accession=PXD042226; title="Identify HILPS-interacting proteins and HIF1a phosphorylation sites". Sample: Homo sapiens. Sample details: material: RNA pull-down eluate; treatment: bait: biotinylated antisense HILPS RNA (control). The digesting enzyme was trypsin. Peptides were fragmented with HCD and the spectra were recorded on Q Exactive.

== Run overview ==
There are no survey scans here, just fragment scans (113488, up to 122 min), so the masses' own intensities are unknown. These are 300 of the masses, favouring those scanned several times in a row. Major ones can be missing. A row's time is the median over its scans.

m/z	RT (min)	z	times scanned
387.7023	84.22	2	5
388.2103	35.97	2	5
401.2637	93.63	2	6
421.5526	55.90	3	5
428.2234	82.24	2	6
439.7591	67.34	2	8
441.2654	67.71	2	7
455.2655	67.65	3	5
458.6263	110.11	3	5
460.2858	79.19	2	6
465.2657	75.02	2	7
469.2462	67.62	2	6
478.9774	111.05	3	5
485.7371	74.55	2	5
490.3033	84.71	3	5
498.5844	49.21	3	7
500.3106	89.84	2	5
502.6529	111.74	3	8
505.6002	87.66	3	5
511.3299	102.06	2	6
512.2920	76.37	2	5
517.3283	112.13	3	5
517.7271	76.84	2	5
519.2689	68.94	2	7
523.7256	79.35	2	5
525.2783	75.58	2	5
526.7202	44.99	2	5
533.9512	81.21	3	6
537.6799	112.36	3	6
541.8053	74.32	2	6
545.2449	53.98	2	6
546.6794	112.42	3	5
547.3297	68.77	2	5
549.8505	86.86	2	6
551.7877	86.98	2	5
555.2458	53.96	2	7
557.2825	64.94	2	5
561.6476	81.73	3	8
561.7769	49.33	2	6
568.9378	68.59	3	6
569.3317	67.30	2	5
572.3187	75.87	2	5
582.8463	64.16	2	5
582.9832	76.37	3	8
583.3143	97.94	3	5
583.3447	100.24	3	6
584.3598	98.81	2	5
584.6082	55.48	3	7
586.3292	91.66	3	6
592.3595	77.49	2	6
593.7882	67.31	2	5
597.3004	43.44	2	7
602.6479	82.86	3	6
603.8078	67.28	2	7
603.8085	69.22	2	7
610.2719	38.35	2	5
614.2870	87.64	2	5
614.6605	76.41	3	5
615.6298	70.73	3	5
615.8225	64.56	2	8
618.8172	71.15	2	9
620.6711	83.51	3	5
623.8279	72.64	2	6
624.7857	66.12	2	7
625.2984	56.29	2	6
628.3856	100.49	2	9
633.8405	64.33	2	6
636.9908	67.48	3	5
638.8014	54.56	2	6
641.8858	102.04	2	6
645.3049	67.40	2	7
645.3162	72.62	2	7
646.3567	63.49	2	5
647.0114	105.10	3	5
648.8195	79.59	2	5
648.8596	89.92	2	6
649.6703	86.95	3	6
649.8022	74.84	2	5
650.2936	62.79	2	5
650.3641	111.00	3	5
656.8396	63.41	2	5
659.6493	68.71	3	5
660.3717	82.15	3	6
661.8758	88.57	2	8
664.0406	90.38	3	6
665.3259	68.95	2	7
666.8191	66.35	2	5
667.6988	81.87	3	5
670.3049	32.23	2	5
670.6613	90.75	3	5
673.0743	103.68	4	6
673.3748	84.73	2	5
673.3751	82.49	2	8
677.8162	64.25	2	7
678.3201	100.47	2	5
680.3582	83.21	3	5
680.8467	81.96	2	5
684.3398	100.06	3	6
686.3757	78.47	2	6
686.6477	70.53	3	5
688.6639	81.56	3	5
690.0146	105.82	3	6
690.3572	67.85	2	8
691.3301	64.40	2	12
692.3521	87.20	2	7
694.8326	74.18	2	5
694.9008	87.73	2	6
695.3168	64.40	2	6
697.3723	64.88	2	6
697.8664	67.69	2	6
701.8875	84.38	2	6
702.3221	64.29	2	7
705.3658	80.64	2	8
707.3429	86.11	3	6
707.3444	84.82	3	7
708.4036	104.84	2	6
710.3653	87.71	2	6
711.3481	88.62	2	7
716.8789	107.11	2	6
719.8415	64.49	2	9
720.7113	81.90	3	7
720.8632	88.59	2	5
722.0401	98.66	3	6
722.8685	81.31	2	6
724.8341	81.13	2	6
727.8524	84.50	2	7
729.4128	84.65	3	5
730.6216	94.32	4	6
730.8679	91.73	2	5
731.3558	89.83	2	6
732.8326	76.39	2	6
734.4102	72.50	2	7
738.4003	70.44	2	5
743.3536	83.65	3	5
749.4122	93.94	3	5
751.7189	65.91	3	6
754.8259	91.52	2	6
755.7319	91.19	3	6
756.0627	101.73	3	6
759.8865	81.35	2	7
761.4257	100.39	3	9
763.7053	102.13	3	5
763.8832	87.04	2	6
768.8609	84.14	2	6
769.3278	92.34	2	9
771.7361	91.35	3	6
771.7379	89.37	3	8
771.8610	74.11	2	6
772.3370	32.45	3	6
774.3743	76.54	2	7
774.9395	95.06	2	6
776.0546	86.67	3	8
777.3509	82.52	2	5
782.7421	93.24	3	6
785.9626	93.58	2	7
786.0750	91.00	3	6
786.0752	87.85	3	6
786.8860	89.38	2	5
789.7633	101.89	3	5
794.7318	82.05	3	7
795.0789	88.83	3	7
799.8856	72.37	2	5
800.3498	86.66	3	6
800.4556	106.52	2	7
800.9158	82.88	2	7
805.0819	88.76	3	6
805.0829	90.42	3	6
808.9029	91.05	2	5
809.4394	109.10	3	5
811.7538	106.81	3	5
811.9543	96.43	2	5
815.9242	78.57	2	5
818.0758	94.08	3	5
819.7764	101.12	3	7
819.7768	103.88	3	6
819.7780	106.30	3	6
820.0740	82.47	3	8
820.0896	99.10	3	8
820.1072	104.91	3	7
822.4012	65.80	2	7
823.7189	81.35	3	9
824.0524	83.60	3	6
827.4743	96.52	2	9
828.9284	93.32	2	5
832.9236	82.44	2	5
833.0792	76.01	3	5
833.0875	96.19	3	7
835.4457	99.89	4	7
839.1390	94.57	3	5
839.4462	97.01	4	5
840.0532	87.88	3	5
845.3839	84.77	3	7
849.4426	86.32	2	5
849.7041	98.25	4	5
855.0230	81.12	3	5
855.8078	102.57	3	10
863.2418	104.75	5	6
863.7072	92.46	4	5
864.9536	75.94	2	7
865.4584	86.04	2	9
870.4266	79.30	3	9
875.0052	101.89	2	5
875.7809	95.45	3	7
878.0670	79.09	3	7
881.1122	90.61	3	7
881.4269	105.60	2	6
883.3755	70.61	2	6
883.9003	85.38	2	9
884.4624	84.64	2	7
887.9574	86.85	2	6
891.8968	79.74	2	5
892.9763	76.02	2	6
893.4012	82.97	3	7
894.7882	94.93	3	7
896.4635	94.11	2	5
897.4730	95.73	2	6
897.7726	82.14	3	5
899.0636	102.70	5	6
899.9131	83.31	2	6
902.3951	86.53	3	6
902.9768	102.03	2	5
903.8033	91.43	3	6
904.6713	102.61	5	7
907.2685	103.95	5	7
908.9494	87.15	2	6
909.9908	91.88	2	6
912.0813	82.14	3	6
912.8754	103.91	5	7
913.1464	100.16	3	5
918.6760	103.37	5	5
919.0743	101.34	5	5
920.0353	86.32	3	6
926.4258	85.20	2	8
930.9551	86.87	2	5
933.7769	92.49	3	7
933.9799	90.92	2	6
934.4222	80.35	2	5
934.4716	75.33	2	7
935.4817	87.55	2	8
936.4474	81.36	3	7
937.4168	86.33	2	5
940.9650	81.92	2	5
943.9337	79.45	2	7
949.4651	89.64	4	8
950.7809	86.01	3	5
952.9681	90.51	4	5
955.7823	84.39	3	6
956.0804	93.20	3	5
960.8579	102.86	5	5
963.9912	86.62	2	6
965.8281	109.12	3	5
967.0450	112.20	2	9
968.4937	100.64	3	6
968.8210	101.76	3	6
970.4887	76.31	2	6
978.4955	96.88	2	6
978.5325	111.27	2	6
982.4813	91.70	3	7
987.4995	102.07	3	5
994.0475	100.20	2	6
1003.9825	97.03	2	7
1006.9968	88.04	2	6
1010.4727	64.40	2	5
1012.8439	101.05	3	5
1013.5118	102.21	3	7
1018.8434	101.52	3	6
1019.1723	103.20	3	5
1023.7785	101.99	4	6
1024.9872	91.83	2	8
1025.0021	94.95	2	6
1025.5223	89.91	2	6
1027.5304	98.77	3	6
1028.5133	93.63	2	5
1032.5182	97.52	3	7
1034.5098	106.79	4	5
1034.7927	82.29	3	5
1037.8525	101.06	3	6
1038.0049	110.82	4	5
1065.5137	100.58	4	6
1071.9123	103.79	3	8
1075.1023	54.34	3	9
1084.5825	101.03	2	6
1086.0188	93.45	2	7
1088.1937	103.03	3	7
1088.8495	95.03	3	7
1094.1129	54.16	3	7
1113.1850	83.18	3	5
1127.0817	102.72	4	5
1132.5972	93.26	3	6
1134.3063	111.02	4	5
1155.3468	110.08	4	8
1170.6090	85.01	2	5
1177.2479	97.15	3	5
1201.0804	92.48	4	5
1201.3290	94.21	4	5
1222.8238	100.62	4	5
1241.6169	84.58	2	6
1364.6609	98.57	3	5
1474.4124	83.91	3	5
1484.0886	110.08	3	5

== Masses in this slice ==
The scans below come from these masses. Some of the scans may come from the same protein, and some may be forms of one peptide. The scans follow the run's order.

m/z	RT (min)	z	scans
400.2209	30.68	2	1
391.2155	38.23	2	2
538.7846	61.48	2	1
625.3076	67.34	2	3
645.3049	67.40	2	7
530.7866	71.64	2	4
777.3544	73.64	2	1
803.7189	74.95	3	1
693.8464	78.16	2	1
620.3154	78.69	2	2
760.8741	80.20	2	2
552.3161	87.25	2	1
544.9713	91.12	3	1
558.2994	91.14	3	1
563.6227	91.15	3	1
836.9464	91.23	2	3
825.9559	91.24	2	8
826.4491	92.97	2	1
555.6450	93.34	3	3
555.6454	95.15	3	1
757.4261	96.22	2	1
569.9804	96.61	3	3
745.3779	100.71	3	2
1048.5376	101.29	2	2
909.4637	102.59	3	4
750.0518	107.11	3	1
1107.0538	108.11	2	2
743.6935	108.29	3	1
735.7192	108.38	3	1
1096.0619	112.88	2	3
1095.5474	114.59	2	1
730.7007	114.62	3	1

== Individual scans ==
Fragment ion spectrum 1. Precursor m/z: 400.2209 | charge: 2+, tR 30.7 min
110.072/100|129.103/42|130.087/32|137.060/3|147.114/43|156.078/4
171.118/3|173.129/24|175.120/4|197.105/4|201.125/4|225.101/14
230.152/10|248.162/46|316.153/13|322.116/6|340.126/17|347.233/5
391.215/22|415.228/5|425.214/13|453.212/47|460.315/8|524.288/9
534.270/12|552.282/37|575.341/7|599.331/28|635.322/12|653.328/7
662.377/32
Proposed peptide: HSDLVTK
Reliability: 99%
Peaks accounted for: imm H (110.072), y1-H2O (129.103), y1-NH3 (130.087), y1 (147.114), int VT-CO (173.129), a2 (197.105), int VT (201.125), b2 (225.101), y2-H2O (230.152), y2 (248.162), int SDL (316.153), b3-H2O (322.116), b3 (340.126), y3 (347.233), precursor-H2O^2 (391.215), a4 (425.214), b4 (453.212), y4 (460.315), a5 (524.288), b5-H2O (534.270), b5 (552.282), y5 (575.341), b6-H2O (635.322), b6 (653.328), y6 (662.377)

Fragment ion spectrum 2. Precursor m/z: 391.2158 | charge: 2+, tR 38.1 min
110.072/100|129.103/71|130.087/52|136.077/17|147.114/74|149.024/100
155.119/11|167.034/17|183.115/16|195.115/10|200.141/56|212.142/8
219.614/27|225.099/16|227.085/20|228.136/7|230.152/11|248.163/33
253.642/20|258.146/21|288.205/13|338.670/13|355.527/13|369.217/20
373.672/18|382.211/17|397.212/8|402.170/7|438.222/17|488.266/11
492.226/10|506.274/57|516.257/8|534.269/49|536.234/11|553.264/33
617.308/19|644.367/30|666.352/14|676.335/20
Against scan 1, this peptide measures about 18.01 Da lighter. Recurring here: that scan's b2, y1 and y2. Moved by the same mass: scan 1's b5 to 534.269, y6 to 644.367.
Proposed peptide: HSD(-h2o)LVTK
Reliability: 85%
Peaks accounted for: imm H (110.072), y1-H2O (129.103), y1-NH3 (130.087), y1 (147.114), b2 (225.099), y2-H2O (230.152), y2 (248.163), precursor-H2O^2 (382.211), int SD(-h2o)LV (397.212), a5 (506.274), b5-H2O (516.257), b5 (534.269), b6-H2O (617.308), y6 (644.367)

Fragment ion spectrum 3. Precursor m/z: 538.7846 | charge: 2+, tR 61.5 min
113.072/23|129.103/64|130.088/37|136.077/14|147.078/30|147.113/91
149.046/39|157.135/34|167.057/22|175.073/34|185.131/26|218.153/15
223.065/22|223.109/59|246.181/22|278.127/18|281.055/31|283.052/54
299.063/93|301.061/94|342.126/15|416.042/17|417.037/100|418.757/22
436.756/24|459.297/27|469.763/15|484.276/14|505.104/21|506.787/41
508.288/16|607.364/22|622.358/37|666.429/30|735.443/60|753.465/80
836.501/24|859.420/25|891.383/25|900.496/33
Proposed peptide: (cam)-M(ox)HLYLGAAK
Reliability: 65%
Other possibilities: M(ox)H(cam)LYLGAAK (prob. 20%)
The peaks do not settle the modification site.
Peaks accounted for (first sequence): y1-H2O (129.103), y1-NH3 (130.088), imm Y (136.077), y1 (147.113), y2 (218.153), b2-CH4SO (278.127), b2 (342.126), y8^2 (436.756), y5 (459.297), precursor-CH4SO^2 (506.787), y6 (622.358), y7 (735.443), b7 (859.420)

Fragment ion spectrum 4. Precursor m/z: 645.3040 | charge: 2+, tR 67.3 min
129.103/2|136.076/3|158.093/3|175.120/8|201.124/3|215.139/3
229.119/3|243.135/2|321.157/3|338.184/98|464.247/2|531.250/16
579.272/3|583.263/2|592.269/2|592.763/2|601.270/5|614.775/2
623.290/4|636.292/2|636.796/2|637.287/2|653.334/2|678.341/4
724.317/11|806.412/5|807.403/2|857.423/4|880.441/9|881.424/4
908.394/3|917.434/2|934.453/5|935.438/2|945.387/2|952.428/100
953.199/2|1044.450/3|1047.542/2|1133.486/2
Proposed peptide: no confident match

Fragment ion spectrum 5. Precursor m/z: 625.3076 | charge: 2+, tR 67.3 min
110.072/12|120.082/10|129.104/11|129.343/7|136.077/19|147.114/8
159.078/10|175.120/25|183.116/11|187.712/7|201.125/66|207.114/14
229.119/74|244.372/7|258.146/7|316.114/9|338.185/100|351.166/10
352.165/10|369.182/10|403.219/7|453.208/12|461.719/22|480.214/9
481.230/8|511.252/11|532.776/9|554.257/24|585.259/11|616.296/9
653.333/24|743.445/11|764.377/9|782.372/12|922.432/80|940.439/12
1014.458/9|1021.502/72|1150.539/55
Proposed peptide: VEVGT(-h2o)EVTDYR
Reliability: 85%
Peaks accounted for: imm Y (136.077), y1 (175.120), a2 (201.125), b2 (229.119), y2 (338.185), int EVGT(-h2o) (369.182), y3 (453.208), y8^2 (461.719), y9^2 (511.252), y4 (554.257), precursor-H2O^2 (616.296), y5 (653.333), y6 (782.372), y8 (922.432), y9 (1021.502), y10 (1150.539)

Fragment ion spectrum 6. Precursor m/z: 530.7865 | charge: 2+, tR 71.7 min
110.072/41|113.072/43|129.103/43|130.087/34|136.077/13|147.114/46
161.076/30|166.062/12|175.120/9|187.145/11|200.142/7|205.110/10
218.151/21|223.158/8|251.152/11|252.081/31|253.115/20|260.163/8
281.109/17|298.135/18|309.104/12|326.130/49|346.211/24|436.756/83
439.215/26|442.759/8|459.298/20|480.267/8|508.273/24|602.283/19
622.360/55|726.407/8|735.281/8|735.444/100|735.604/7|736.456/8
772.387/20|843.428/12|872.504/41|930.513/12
Proposed peptide: (cam)-MHLYLGAAK
Reliability: 85%
Peaks accounted for: imm H (110.072), y1-H2O (129.103), y1-NH3 (130.087), imm Y (136.077), y1 (147.114), a1 (161.076), y2-H2O (200.142), y2 (218.151), int HL-CO (223.158), int HL (251.152), a2 (298.135), b2 (326.130), y4 (346.211), y8^2 (436.756), b3 (439.215), y5 (459.298), b4 (602.283), y6 (622.360), y7 (735.444), b6 (772.387), b7 (843.428), y8 (872.504)

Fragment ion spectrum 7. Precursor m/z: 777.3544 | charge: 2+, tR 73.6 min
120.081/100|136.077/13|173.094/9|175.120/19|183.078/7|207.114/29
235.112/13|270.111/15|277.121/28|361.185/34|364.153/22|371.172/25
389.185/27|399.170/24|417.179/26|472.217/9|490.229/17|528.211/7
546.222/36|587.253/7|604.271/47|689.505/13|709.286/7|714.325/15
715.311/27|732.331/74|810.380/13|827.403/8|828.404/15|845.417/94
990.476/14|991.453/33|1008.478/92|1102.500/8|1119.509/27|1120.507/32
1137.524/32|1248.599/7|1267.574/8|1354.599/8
Proposed peptide: E(-h2o)ASFEYLQNEGER
Reliability: 65%
Other possibilities: EAS(-h2o)FEYLQNEGER (prob. 20%)
The peaks do not settle the modification site.
Peaks accounted for (first sequence): imm F (120.081), imm Y (136.077), y1 (175.120), b2 (183.078), b3 (270.111), int FE (277.121), y3 (361.185), int SFE (364.153), a4 (389.185), b4-H2O (399.170), b4 (417.179), y4-H2O (472.217), y4 (490.229), b5-H2O (528.211), b5 (546.222), y5 (604.271), b6 (709.286), y6-H2O (714.325), y6-NH3 (715.311), y6 (732.331), y7-H2O (827.403), y7 (845.417), y8-H2O (990.476), y8-NH3 (991.453), y8 (1008.478), y9-H2O (1119.509), y9-NH3 (1120.507), y9 (1137.524), y10-NH3 (1267.574), y11-NH3 (1354.599)

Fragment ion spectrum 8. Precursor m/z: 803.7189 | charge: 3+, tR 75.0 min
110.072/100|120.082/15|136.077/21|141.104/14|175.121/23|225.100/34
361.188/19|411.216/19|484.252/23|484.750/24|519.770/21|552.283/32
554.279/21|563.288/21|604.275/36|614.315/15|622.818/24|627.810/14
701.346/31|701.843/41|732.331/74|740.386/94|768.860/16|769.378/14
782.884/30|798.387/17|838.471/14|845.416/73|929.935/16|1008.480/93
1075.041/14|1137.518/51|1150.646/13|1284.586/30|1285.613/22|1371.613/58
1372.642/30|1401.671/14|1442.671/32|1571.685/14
Proposed peptide: HSDLVTK(cam)EASFEYLQNEGER
Reliability: 40%
Other possibilities: HSDLVTKE(cam)ASFEYLQNEGER (prob. 35%)
The peaks do not settle the modification site.
Peaks accounted for (first sequence): imm H (110.072), imm F (120.082), imm Y (136.077), y1 (175.121), b2 (225.100), y3 (361.188), b7-NH3^2 (411.216), b8^2 (484.252), b8^2 isotope (484.750), b9^2 (519.770), b5 (552.283), b10-H2O^2 (554.279), b10^2 (563.288), y5 (604.275), b11-H2O^2 (627.810), b12^2 (701.346), b12^2 isotope (701.843), y6 (732.331), b13^2 (782.884), y7 (845.416), y8 (1008.480), y9 (1137.518), y10 (1284.586), y11 (1371.613), b12 (1401.671), y12 (1442.671), y13 (1571.685)

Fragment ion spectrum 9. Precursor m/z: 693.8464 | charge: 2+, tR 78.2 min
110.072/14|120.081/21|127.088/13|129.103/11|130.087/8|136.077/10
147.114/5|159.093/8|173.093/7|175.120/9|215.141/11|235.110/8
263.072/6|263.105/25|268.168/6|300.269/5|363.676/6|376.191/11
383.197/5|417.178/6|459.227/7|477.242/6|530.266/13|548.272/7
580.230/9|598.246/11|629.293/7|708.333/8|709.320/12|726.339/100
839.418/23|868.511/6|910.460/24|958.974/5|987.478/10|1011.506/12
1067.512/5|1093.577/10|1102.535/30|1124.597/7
Proposed peptide: FDLTAIPC(cam)ANHK
Reliability: 99%
Peaks accounted for: imm H (110.072), imm F (120.081), y1-H2O (129.103), y1-NH3 (130.087), y1 (147.114), int TA (173.093), int LT (215.141), a2 (235.110), b2 (263.105), y6^2 (363.676), b3 (376.191), b4-H2O (459.227), b4 (477.242), b5-H2O (530.266), b5 (548.272), int PC(cam)ANH (580.230), y5 (629.293), y6-NH3 (709.320), y6 (726.339), y7 (839.418), y8 (910.460), y9 (1011.506), y10 (1124.597)

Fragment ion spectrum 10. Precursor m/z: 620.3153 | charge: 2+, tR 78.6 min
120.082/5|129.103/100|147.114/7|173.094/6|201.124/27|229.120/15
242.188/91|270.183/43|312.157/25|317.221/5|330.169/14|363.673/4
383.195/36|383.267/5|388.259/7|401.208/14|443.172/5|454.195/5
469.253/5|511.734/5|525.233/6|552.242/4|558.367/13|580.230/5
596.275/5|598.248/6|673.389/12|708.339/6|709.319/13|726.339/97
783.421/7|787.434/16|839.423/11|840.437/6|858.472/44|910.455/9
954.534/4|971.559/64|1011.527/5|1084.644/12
Against scan 9, this peptide measures about 147.06 Da lighter. Shared peaks include that scan's y1, y6, y6^2, y7, y8 and y9. Moved by the same mass: scan 9's b5 to 401.208 (b4 here).
Proposed peptide: DLTAIPC(cam)ANHK
Reliability: 99%
Peaks accounted for: y1-H2O (129.103), y1 (147.114), a2 (201.124), b2 (229.120), b3-H2O (312.157), b3 (330.169), y6^2 (363.673), b4-H2O (383.195), b4 (401.208), int PC(cam)AN (443.172), y4 (469.253), int PC(cam)ANH (580.230), y6-NH3 (709.319), y6 (726.339), y7 (839.423), y8 (910.455), y9 (1011.527)

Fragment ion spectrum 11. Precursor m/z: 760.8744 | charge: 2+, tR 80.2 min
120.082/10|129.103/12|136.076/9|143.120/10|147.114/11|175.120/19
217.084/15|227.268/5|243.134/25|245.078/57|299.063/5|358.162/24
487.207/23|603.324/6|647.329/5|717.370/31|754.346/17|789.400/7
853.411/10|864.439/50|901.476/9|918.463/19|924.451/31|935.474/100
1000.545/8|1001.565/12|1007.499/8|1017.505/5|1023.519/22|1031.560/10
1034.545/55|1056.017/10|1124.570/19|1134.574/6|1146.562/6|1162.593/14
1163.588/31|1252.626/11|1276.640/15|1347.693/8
Proposed peptide: DELEVAFNNTNVR
Reliability: 99%
Peaks accounted for: imm F (120.082), y1 (175.120), a2 (217.084), int EL (243.134), b2 (245.078), b3 (358.162), b4 (487.207), y5 (603.324), y6 (717.370), y7 (864.439), y8 (935.474), y9 (1034.545), y10-NH3 (1146.562), y10 (1163.588)

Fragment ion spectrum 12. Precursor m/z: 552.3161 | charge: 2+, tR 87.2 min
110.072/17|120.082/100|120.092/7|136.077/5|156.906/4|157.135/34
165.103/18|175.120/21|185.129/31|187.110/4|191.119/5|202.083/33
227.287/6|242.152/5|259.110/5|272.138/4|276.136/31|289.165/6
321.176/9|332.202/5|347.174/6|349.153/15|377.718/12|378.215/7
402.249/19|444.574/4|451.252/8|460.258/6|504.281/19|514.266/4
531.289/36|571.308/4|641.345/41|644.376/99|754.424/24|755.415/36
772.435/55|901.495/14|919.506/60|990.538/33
Proposed peptide: LAFQLELNR
Reliability: 99%
Peaks accounted for: imm F (120.082), a2 (157.135), y1 (175.120), b2 (185.129), int QL (242.152), y2-NH3 (272.138), int FQ (276.136), y2 (289.165), b3 (332.202), int AFQ (347.174), y6-H2O^2 (377.718), y3 (402.249), y7-H2O^2 (451.252), b4 (460.258), y4-NH3 (514.266), y4 (531.289), y5 (644.376), y6-H2O (754.424), y6-NH3 (755.415), y6 (772.435), y7-H2O (901.495), y7 (919.506), y8 (990.538)

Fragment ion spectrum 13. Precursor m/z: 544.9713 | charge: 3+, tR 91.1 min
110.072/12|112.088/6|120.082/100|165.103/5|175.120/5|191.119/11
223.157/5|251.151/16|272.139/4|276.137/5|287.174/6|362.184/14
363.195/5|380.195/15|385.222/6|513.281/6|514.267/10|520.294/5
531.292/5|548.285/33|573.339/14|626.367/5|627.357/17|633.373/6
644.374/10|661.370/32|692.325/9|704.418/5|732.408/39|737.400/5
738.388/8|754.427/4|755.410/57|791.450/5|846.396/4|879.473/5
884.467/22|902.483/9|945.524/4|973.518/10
Proposed peptide: no reliable match

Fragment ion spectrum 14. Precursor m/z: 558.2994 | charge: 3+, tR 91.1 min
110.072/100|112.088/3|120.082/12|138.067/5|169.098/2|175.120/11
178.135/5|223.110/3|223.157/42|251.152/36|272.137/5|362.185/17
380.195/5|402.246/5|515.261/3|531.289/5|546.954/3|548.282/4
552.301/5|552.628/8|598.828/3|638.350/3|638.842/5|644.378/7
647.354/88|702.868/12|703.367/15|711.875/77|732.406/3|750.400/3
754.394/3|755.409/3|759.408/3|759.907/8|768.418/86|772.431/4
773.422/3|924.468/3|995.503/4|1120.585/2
Proposed peptide: unidentified

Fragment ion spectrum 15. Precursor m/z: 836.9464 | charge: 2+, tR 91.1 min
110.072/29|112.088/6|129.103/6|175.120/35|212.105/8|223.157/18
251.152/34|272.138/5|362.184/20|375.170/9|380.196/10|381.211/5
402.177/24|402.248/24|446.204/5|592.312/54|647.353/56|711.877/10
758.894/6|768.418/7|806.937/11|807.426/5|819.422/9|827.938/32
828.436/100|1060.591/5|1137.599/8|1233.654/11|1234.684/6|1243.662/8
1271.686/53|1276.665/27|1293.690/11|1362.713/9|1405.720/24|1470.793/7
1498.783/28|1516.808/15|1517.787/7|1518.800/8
Proposed peptide: none found

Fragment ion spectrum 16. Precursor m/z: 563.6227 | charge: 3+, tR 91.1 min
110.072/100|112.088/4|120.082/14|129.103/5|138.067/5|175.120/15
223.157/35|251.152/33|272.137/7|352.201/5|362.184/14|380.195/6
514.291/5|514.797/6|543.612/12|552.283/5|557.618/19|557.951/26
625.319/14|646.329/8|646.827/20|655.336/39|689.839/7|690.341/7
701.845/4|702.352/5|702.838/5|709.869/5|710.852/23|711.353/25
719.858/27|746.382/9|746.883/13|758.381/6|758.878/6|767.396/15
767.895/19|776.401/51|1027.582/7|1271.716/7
Proposed peptide: HLEPALAFQLELNR and a calcium ion in place of two protons (+37.947 Da), position not fixed by the fragments
Reliability: 30%
Peaks accounted for: imm H (110.072), imm R-NH3 (112.088), imm F (120.082), y1 (175.120), a2 (223.157), b2 (251.152), y2-NH3 (272.137), a3 (352.201), b3-H2O (362.184), b3 (380.195), precursor-H2O^3 (557.618), precursor-NH3^3 (557.951), y11-H2O^2 (646.329), y11-NH3^2 (646.827), y11^2 (655.336), y12-H2O^2 (710.852), y12-H2O^2 isotope (711.353), y12^2 (719.858), y13-H2O^2 (767.396), y13-H2O^2 isotope (767.895), y13^2 (776.401)

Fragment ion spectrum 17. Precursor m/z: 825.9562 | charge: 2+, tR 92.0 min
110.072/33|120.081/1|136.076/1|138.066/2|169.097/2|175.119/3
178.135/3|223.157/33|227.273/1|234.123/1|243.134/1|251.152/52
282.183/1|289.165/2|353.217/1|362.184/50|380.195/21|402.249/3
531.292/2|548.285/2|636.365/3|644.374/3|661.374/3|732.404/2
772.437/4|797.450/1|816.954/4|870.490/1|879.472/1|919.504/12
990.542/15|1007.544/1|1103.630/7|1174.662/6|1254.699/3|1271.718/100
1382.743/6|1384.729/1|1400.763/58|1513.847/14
Compared with scan 12, the neutral mass is about 547.28 Da heavier. Recurring here: that scan's y1, y2, y3, y4, y5, y6, y7 and y8. Shifted by that mass: scan 12's b2 to 732.404 (b7 here), b3 to 879.472 (b8 here), b4 to 1007.544 (b9 here).
Proposed peptide: HLEPALAFQLELNR
Reliability: 99%
Peaks accounted for: imm H (110.072), imm F (120.081), int PA (169.097), y1 (175.119), a2 (223.157), int LE (243.134), b2 (251.152), int PAL (282.183), y2 (289.165), int PALA (353.217), b3-H2O (362.184), b3 (380.195), y3 (402.249), y4 (531.292), b5 (548.285), y11^2 (636.365), y5 (644.374), b6 (661.374), b7 (732.404), y6 (772.437), precursor-H2O^2 (816.954), b8 (879.472), y7 (919.504), y8 (990.542), b9 (1007.544), y9 (1103.630), y10 (1174.662), y11-NH3 (1254.699), y11 (1271.718), y12-H2O (1382.743), y12 (1400.763), y13 (1513.847)

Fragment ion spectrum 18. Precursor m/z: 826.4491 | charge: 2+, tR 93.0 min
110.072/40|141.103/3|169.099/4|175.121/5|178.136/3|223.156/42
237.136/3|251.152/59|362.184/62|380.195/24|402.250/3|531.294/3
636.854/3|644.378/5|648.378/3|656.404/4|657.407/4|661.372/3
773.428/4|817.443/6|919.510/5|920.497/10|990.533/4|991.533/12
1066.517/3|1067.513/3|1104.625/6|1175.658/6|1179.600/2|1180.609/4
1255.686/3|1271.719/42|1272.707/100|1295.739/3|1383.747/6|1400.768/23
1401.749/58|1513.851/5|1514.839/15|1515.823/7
Relative to scan 17, the neutral mass is about 0.99 Da heavier. The peaks in common include that scan's b2, b3, b6, y1, y3, y4 and y5. Moved by the same mass: that scan's y6 to 773.428, y7 to 920.497, y8 to 991.533, y9 to 1104.625, y10 to 1175.658.
Proposed peptide: HLEPALAFQ(deam)LELNR
Reliability: 99%
Peaks accounted for: imm H (110.072), int PA-CO (141.103), int PA (169.099), y1 (175.121), a2 (223.156), b2 (251.152), b3-H2O (362.184), b3 (380.195), y3 (402.250), y4 (531.294), y11^2 (636.854), y5 (644.378), b6 (661.372), y6 (773.428), precursor-H2O^2 (817.443), y7 (920.497), y8 (991.533), y9 (1104.625), y10 (1175.658), y11-NH3 (1255.686), y11 (1272.707), y12-H2O (1383.747), y12 (1401.749), y13 (1514.839)

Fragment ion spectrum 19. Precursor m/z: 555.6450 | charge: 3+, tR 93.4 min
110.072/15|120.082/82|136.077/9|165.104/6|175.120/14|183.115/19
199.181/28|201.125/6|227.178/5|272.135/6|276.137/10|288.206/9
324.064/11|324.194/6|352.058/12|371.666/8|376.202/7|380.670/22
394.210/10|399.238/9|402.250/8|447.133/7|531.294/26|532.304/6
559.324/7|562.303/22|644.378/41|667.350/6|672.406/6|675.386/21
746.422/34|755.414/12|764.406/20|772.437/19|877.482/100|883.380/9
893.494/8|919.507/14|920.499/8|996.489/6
Relative to scan 17, the neutral mass is about 14.02 Da heavier. The peaks in common include scan 17's y1, y3, y4, y5, y6 and y7. Shifted by that mass: that scan's b3 to 394.210, b5 to 562.303, b6 to 675.386, b7 to 746.422, b8 to 893.494.
Proposed peptide: HLE(me)PALAFQLELNR
Reliability: 85%
Peaks accounted for: imm H (110.072), imm F (120.082), y1 (175.120), y2-NH3 (272.135), int FQ (276.137), b3-H2O (376.202), b3 (394.210), y3 (402.250), y4 (531.294), b5 (562.303), y5 (644.378), b6 (675.386), b7 (746.422), y6-NH3 (755.414), y6 (772.437), b8 (893.494), y7 (919.507)

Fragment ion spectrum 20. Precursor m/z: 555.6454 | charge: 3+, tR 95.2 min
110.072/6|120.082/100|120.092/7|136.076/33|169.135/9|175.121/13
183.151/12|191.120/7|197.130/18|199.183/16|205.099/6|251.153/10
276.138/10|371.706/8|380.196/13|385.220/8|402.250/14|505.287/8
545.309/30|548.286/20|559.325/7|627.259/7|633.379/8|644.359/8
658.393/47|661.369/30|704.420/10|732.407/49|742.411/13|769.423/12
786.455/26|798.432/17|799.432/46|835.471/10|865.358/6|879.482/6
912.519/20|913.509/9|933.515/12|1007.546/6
Against scan 17, this peptide measures about 14.02 Da heavier. Shared peaks include that scan's b3, b5, b6, b7, b8, b9, y1 and y3. Moved by the same mass: scan 17's y4 to 545.309, y5 to 658.393, y6 to 786.455, y7 to 933.515.
Proposed peptide: HLEPALAFQLE(me)LNR
Reliability: 90%
Peaks accounted for: imm H (110.072), imm F (120.082), y1 (175.121), b2 (251.153), int FQ (276.138), b3 (380.196), y3-NH3 (385.220), y3 (402.250), y4 (545.309), b5 (548.286), y9^2 (559.325), a6 (633.379), y5 (658.393), b6 (661.369), a7 (704.420), b7 (732.407), y6-NH3 (769.423), y6 (786.455), b8 (879.482), y7 (933.515), b9 (1007.546)

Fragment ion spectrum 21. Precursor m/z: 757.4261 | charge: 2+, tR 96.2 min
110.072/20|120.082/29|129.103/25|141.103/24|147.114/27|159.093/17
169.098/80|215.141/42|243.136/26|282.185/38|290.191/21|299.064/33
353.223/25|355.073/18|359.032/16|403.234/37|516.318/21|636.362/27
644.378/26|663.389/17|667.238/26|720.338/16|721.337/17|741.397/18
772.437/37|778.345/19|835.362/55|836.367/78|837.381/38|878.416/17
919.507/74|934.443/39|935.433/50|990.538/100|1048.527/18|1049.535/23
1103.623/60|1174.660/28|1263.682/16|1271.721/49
Against scan 17, this peptide measures about 137.06 Da lighter. Shared peaks include that scan's y5, y6, y7, y8, y9, y10, y11 and y11^2. Moved by the same mass: that scan's b3 to 243.136 (b2 here).
Proposed peptide: LEPALAFQLELNR
Reliability: 99%
Peaks accounted for: imm F (120.082), a2 (215.141), b2 (243.136), int PAL (282.185), int PALA (353.223), y11^2 (636.362), y5 (644.378), y6 (772.437), y7 (919.507), y8 (990.538), y9 (1103.623), y10 (1174.660), y11 (1271.721)

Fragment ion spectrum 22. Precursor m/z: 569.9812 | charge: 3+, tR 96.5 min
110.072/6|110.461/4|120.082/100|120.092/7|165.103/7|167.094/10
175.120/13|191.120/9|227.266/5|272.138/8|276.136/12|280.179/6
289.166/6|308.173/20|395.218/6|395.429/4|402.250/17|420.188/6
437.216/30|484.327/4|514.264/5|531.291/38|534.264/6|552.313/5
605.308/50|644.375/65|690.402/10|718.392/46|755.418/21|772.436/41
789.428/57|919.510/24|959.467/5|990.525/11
Proposed peptide: (cam)-HLEPALAFQLELNR
Reliability: 40%
Other possibilities: H(cam)LEPALAFQLELNR (prob. 30%)
The peaks do not settle the modification site.
Peaks accounted for (first sequence): imm H (110.072), imm F (120.082), a1 (167.094), y1 (175.120), y2-NH3 (272.138), int FQ (276.136), a2 (280.179), y2 (289.166), b2 (308.173), b7^2 (395.218), y3 (402.250), b3 (437.216), y4-NH3 (514.264), y4 (531.291), b4 (534.264), y9^2 (552.313), b5 (605.308), y5 (644.375), a6 (690.402), b6 (718.392), y6 (772.436), b7 (789.428), y7 (919.510)

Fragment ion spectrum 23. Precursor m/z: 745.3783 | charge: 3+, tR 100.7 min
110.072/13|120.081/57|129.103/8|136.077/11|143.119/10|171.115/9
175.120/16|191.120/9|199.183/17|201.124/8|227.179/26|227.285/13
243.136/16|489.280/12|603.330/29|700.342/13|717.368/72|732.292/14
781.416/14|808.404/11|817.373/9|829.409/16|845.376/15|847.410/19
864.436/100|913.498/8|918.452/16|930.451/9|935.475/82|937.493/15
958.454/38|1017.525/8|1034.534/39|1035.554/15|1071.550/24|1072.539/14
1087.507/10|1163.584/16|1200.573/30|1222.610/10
Proposed peptide: no reliable match

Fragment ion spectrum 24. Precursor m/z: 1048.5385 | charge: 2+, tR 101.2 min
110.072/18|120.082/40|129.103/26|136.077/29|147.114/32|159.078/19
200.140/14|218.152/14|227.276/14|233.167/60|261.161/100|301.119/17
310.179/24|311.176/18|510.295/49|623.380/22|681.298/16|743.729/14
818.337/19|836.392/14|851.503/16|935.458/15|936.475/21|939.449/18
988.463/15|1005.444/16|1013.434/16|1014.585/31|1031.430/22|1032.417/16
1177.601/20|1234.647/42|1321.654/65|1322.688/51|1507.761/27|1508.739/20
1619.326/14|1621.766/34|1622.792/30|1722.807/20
Proposed peptide: LFLTNE(cam)SGYYLDISLYK
Reliability: 45%
Other possibilities: LFITNE(cam)SGYYLDISLYK (prob. 45%)
The I/L forms fit the peaks equally well.
Peaks accounted for (first sequence): imm F (120.082), y1-H2O (129.103), imm Y (136.077), y1 (147.114), a2 (233.167), b2 (261.161), y2 (310.179), y4 (510.295), y5 (623.380), y7 (851.503), y9 (1177.601), y10 (1234.647), y11 (1321.654), y12 (1507.761), y13 (1621.766), y14 (1722.807)

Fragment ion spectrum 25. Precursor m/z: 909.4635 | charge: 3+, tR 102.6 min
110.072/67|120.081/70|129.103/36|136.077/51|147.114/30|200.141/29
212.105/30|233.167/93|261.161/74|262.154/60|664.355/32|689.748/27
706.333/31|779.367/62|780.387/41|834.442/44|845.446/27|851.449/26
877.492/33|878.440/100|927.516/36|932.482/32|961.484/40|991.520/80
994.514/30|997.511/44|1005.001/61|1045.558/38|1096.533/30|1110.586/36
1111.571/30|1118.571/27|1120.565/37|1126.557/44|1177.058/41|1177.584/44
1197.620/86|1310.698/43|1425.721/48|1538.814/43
Proposed peptide: LFLTNESGYYLDISLYKEVTDSR
Reliability: 50%
Other possibilities: LFITNESGYYLDISLYKEVTDSR (prob. 50%)
The I/L forms fit the peaks equally well.
Peaks accounted for (first sequence): imm F (120.081), imm Y (136.077), a2 (233.167), b2 (261.161), y2 (262.154), y6 (706.333), y7 (834.442), y14^2 (851.449), y16^2 (961.484), y8 (997.511), y17^2 (1005.001), y9 (1110.586), y19^2 (1126.557), y20^2 (1177.058), y10 (1197.620), y11 (1310.698), y12 (1425.721), y13 (1538.814)

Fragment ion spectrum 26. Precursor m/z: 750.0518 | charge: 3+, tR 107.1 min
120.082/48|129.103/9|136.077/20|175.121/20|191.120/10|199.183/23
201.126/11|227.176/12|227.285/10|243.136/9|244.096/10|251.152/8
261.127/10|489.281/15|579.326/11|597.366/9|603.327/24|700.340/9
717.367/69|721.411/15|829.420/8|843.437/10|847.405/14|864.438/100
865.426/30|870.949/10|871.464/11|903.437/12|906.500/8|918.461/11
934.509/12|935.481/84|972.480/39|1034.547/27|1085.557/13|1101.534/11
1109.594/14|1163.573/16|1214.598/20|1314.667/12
Relative to scan 11, the neutral mass is about 727.40 Da heavier. Recurring here: that scan's y1, y5, y6, y7, y8, y9 and y10. Moved by the same mass: scan 11's b2 to 972.480 (b8 here), b3 to 1085.557 (b9 here), b4 to 1214.598 (b10 here).
Proposed peptide: LLLE(cam)AMDELEVAFNNTNVR
Reliability: 60%
Other possibilities: (cam)-LLLEAMDELEVAFNNTNVR (prob. 5%)
The peaks do not settle the modification site.
Peaks accounted for (first sequence): imm F (120.082), y1 (175.121), a2 (199.183), b2 (227.176), int EL (243.136), y4 (489.281), b5 (597.366), y5 (603.327), y6-NH3 (700.340), y6 (717.367), b7 (843.437), y7-NH3 (847.405), y7 (864.438), y8-NH3 (918.461), y8 (935.481), b8 (972.480), y9 (1034.547), b9 (1085.557), y10 (1163.573), b10 (1214.598)

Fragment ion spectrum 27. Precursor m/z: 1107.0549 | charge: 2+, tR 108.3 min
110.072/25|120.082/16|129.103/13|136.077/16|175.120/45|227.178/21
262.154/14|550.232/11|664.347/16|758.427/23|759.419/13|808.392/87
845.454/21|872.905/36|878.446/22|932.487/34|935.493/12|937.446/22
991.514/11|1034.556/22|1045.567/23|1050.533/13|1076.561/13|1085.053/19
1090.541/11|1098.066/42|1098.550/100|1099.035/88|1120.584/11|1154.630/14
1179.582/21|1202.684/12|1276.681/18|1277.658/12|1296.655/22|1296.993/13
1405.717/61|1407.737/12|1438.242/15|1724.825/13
Proposed peptide: LLLEAMDELEVAFNNTNVR with a sodium ion in place of a proton (+21.982 Da); the site is not settled
Reliability: 40%
Peaks accounted for: imm F (120.082), y1 (175.120), b2 (227.178), b7 (808.392), y8 (935.493), b8 (937.446), y9 (1034.556), b9 (1050.533), precursor-H2O^2 (1098.066), precursor-NH3^2 (1098.550), b10 (1179.582), y11 (1276.681), y12 (1405.717), b15 (1724.825)

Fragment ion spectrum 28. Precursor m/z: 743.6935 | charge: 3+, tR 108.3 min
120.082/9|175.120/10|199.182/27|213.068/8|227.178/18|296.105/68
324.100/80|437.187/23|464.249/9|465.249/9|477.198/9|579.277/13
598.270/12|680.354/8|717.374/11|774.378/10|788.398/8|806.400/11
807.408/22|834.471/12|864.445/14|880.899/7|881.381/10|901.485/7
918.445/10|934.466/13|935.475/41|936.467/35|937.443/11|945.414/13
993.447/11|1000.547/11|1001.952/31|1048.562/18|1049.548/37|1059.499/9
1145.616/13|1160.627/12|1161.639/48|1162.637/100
Proposed peptide: LLLEAMDELEVAFNNTNVR + a calcium ion in place of two protons (+37.947 Da) (site open)
Reliability: 40%
Peaks accounted for: imm F (120.082), y1 (175.120), a2 (199.182), b2 (227.178), y6 (717.374), y7 (864.445), y15^2 (880.899), y8-NH3 (918.445), y8 (935.475), y16^2 (945.414), y17-NH3^2 (993.447), y17^2 (1001.952)

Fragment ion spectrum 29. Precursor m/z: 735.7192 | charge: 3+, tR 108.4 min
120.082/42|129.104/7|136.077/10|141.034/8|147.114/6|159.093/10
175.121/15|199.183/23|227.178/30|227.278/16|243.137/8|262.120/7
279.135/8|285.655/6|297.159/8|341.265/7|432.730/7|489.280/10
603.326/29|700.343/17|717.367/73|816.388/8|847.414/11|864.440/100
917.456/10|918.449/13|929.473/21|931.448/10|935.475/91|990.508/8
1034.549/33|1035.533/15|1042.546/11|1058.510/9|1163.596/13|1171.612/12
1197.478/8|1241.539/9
Proposed peptide: LLLE(me)AMDELEVAFNNTNVR
Reliability: 35%
Other possibilities: LLLEAMDE(me)LEVAFNNTNVR (prob. 35%); LLLEAMD(me)ELEVAFNNTNVR (prob. 15%)
The peaks do not settle the modification site.
Peaks accounted for (first sequence): imm F (120.082), y1 (175.121), a2 (199.183), b2 (227.178), int EL (243.137), int FN (262.120), y7^2 (432.730), y4 (489.280), y5 (603.326), y6-NH3 (700.343), y6 (717.367), y7-NH3 (847.414), y7 (864.440), y8-H2O (917.456), y8-NH3 (918.449), b8 (929.473), y8 (935.475), y9 (1034.549), b9 (1042.546), y10 (1163.596), b10 (1171.612)

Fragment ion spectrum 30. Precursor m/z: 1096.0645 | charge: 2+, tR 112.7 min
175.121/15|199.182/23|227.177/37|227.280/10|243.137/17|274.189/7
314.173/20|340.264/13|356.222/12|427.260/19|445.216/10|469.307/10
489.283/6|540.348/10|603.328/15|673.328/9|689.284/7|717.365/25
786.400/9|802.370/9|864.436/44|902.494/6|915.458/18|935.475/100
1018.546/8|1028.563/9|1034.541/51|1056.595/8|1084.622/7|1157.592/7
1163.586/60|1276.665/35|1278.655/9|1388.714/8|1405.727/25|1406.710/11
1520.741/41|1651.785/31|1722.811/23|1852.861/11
Relative to scan 11, the neutral mass is about 670.38 Da heavier. Shared peaks include that scan's y1, y5, y6, y7, y8, y9 and y10. Moved by the same mass: scan 11's b2 to 915.458 (b8 here), b4 to 1157.592 (b10 here).
Proposed peptide: LLLEAMDELEVAFNNTNVR
Reliability: 99%
Peaks accounted for: y1 (175.121), a2 (199.182), b2 (227.177), int LE (243.137), y2 (274.189), int LEA (314.173), b3 (340.264), int LLE (356.222), int LLEA (427.260), int LEAM (445.216), b4 (469.307), y4 (489.283), b5 (540.348), y5 (603.328), y6 (717.365), b7 (786.400), y7 (864.436), b8 (915.458), y8 (935.475), y9 (1034.541), b10 (1157.592), y10 (1163.586), y11 (1276.665), y12-NH3 (1388.714), y12 (1405.727), y13 (1520.741), y14 (1651.785), y15 (1722.811)

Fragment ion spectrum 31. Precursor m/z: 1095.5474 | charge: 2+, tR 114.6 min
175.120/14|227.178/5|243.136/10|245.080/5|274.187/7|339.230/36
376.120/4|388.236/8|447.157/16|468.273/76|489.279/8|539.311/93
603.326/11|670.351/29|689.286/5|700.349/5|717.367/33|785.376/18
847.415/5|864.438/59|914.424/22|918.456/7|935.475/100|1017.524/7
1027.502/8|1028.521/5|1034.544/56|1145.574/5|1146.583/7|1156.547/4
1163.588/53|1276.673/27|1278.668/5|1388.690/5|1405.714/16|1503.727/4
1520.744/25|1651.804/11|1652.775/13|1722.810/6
Proposed peptide: unassigned

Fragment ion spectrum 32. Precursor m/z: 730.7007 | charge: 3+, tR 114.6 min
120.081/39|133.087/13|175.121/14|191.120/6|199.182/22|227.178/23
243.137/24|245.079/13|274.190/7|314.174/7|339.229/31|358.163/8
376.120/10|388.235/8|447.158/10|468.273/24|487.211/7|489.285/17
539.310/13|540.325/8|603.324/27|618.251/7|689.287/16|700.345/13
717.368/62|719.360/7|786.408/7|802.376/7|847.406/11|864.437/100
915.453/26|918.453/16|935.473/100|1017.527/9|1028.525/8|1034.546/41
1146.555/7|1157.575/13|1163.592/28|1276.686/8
Proposed peptide: no peptide assigned

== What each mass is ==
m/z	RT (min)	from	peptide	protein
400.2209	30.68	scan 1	HSDLVTK	ACACA
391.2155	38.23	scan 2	HSD(-h2o)LVTK	ACACA
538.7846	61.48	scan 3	(cam)-M(ox)HLYLGAAK (site uncertain)	ACACA (or a close relative)
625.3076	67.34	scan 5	VEVGT(-h2o)EVTDYR	ACACA
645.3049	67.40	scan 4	not assigned	-
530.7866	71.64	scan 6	(cam)-MHLYLGAAK	ACACA (or a close relative)
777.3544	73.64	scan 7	E(-h2o)ASFEYLQNEGER (site uncertain)	ACACA (or a close relative)
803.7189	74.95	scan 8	HSDLVTK(cam)EASFEYLQNEGER (only a guess)	ACACA, if the peptide is right
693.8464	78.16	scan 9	FDLTAIPC(cam)ANHK	ACACA
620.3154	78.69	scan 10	DLTAIPC(cam)ANHK	ACACA
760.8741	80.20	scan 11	DELEVAFNNTNVR	ACACA
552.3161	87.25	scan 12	LAFQLELNR	ACACA (or a close relative)
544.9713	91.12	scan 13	not assigned	-
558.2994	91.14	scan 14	not assigned	-
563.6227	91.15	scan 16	HLEPALAFQLELNR, carrying a calcium ion in place of two protons (+37.947 Da) at an undetermined site (only a guess)	ACACA (or a close relative), if the peptide is right
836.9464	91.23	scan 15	not assigned	-
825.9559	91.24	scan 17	HLEPALAFQLELNR	ACACA (or a close relative)
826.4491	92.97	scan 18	HLEPALAFQ(deam)LELNR	ACACA (or a close relative)
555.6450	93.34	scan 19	HLE(me)PALAFQLELNR	ACACA (or a close relative)
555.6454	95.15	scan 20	HLEPALAFQLE(me)LNR	ACACA (or a close relative)
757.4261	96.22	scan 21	LEPALAFQLELNR	ACACA (or a close relative)
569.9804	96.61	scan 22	(cam)-HLEPALAFQLELNR (only a guess)	ACACA (or a close relative), if the peptide is right
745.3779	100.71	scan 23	not assigned	-
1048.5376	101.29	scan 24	LFLTNE(cam)SGYYLDISLYK (I or L uncertain)	ACACA (or a close relative)
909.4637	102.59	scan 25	LFLTNESGYYLDISLYKEVTDSR (I or L uncertain)	ACACA (or a close relative)
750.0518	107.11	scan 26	LLLE(cam)AMDELEVAFNNTNVR (uncertain)	ACACA, if the peptide is right
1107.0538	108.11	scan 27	LLLEAMDELEVAFNNTNVR with a sodium ion in place of a proton (+21.982 Da); the site is not settled (only a guess)	ACACA, if the peptide is right
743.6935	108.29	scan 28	LLLEAMDELEVAFNNTNVR with a calcium ion in place of two protons (+37.947 Da) (unlocalised) (only a guess)	ACACA, if the peptide is right
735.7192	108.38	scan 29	LLLE(me)AMDELEVAFNNTNVR (site uncertain)	ACACA
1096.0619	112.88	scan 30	LLLEAMDELEVAFNNTNVR	ACACA
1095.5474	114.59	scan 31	not assigned	-
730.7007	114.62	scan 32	not assigned	-

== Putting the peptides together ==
- Scans 1, 2, 3, 5, 6, 7, 9, 10, 11, 12, 17, 18, 19, 20, 21, 24, 25, 29 and 30: 13 peptides of Acetyl-CoA carboxylase 1 (ACACA, Q13085). These scans cover residues 1372-1385, 1389-1420, 1429-1467 and 1530-1552 of its 2346 residues. 7 of the peptides could also come from a close relative. Scans 8, 16, 22, 26, 27 and 28 may belong here too.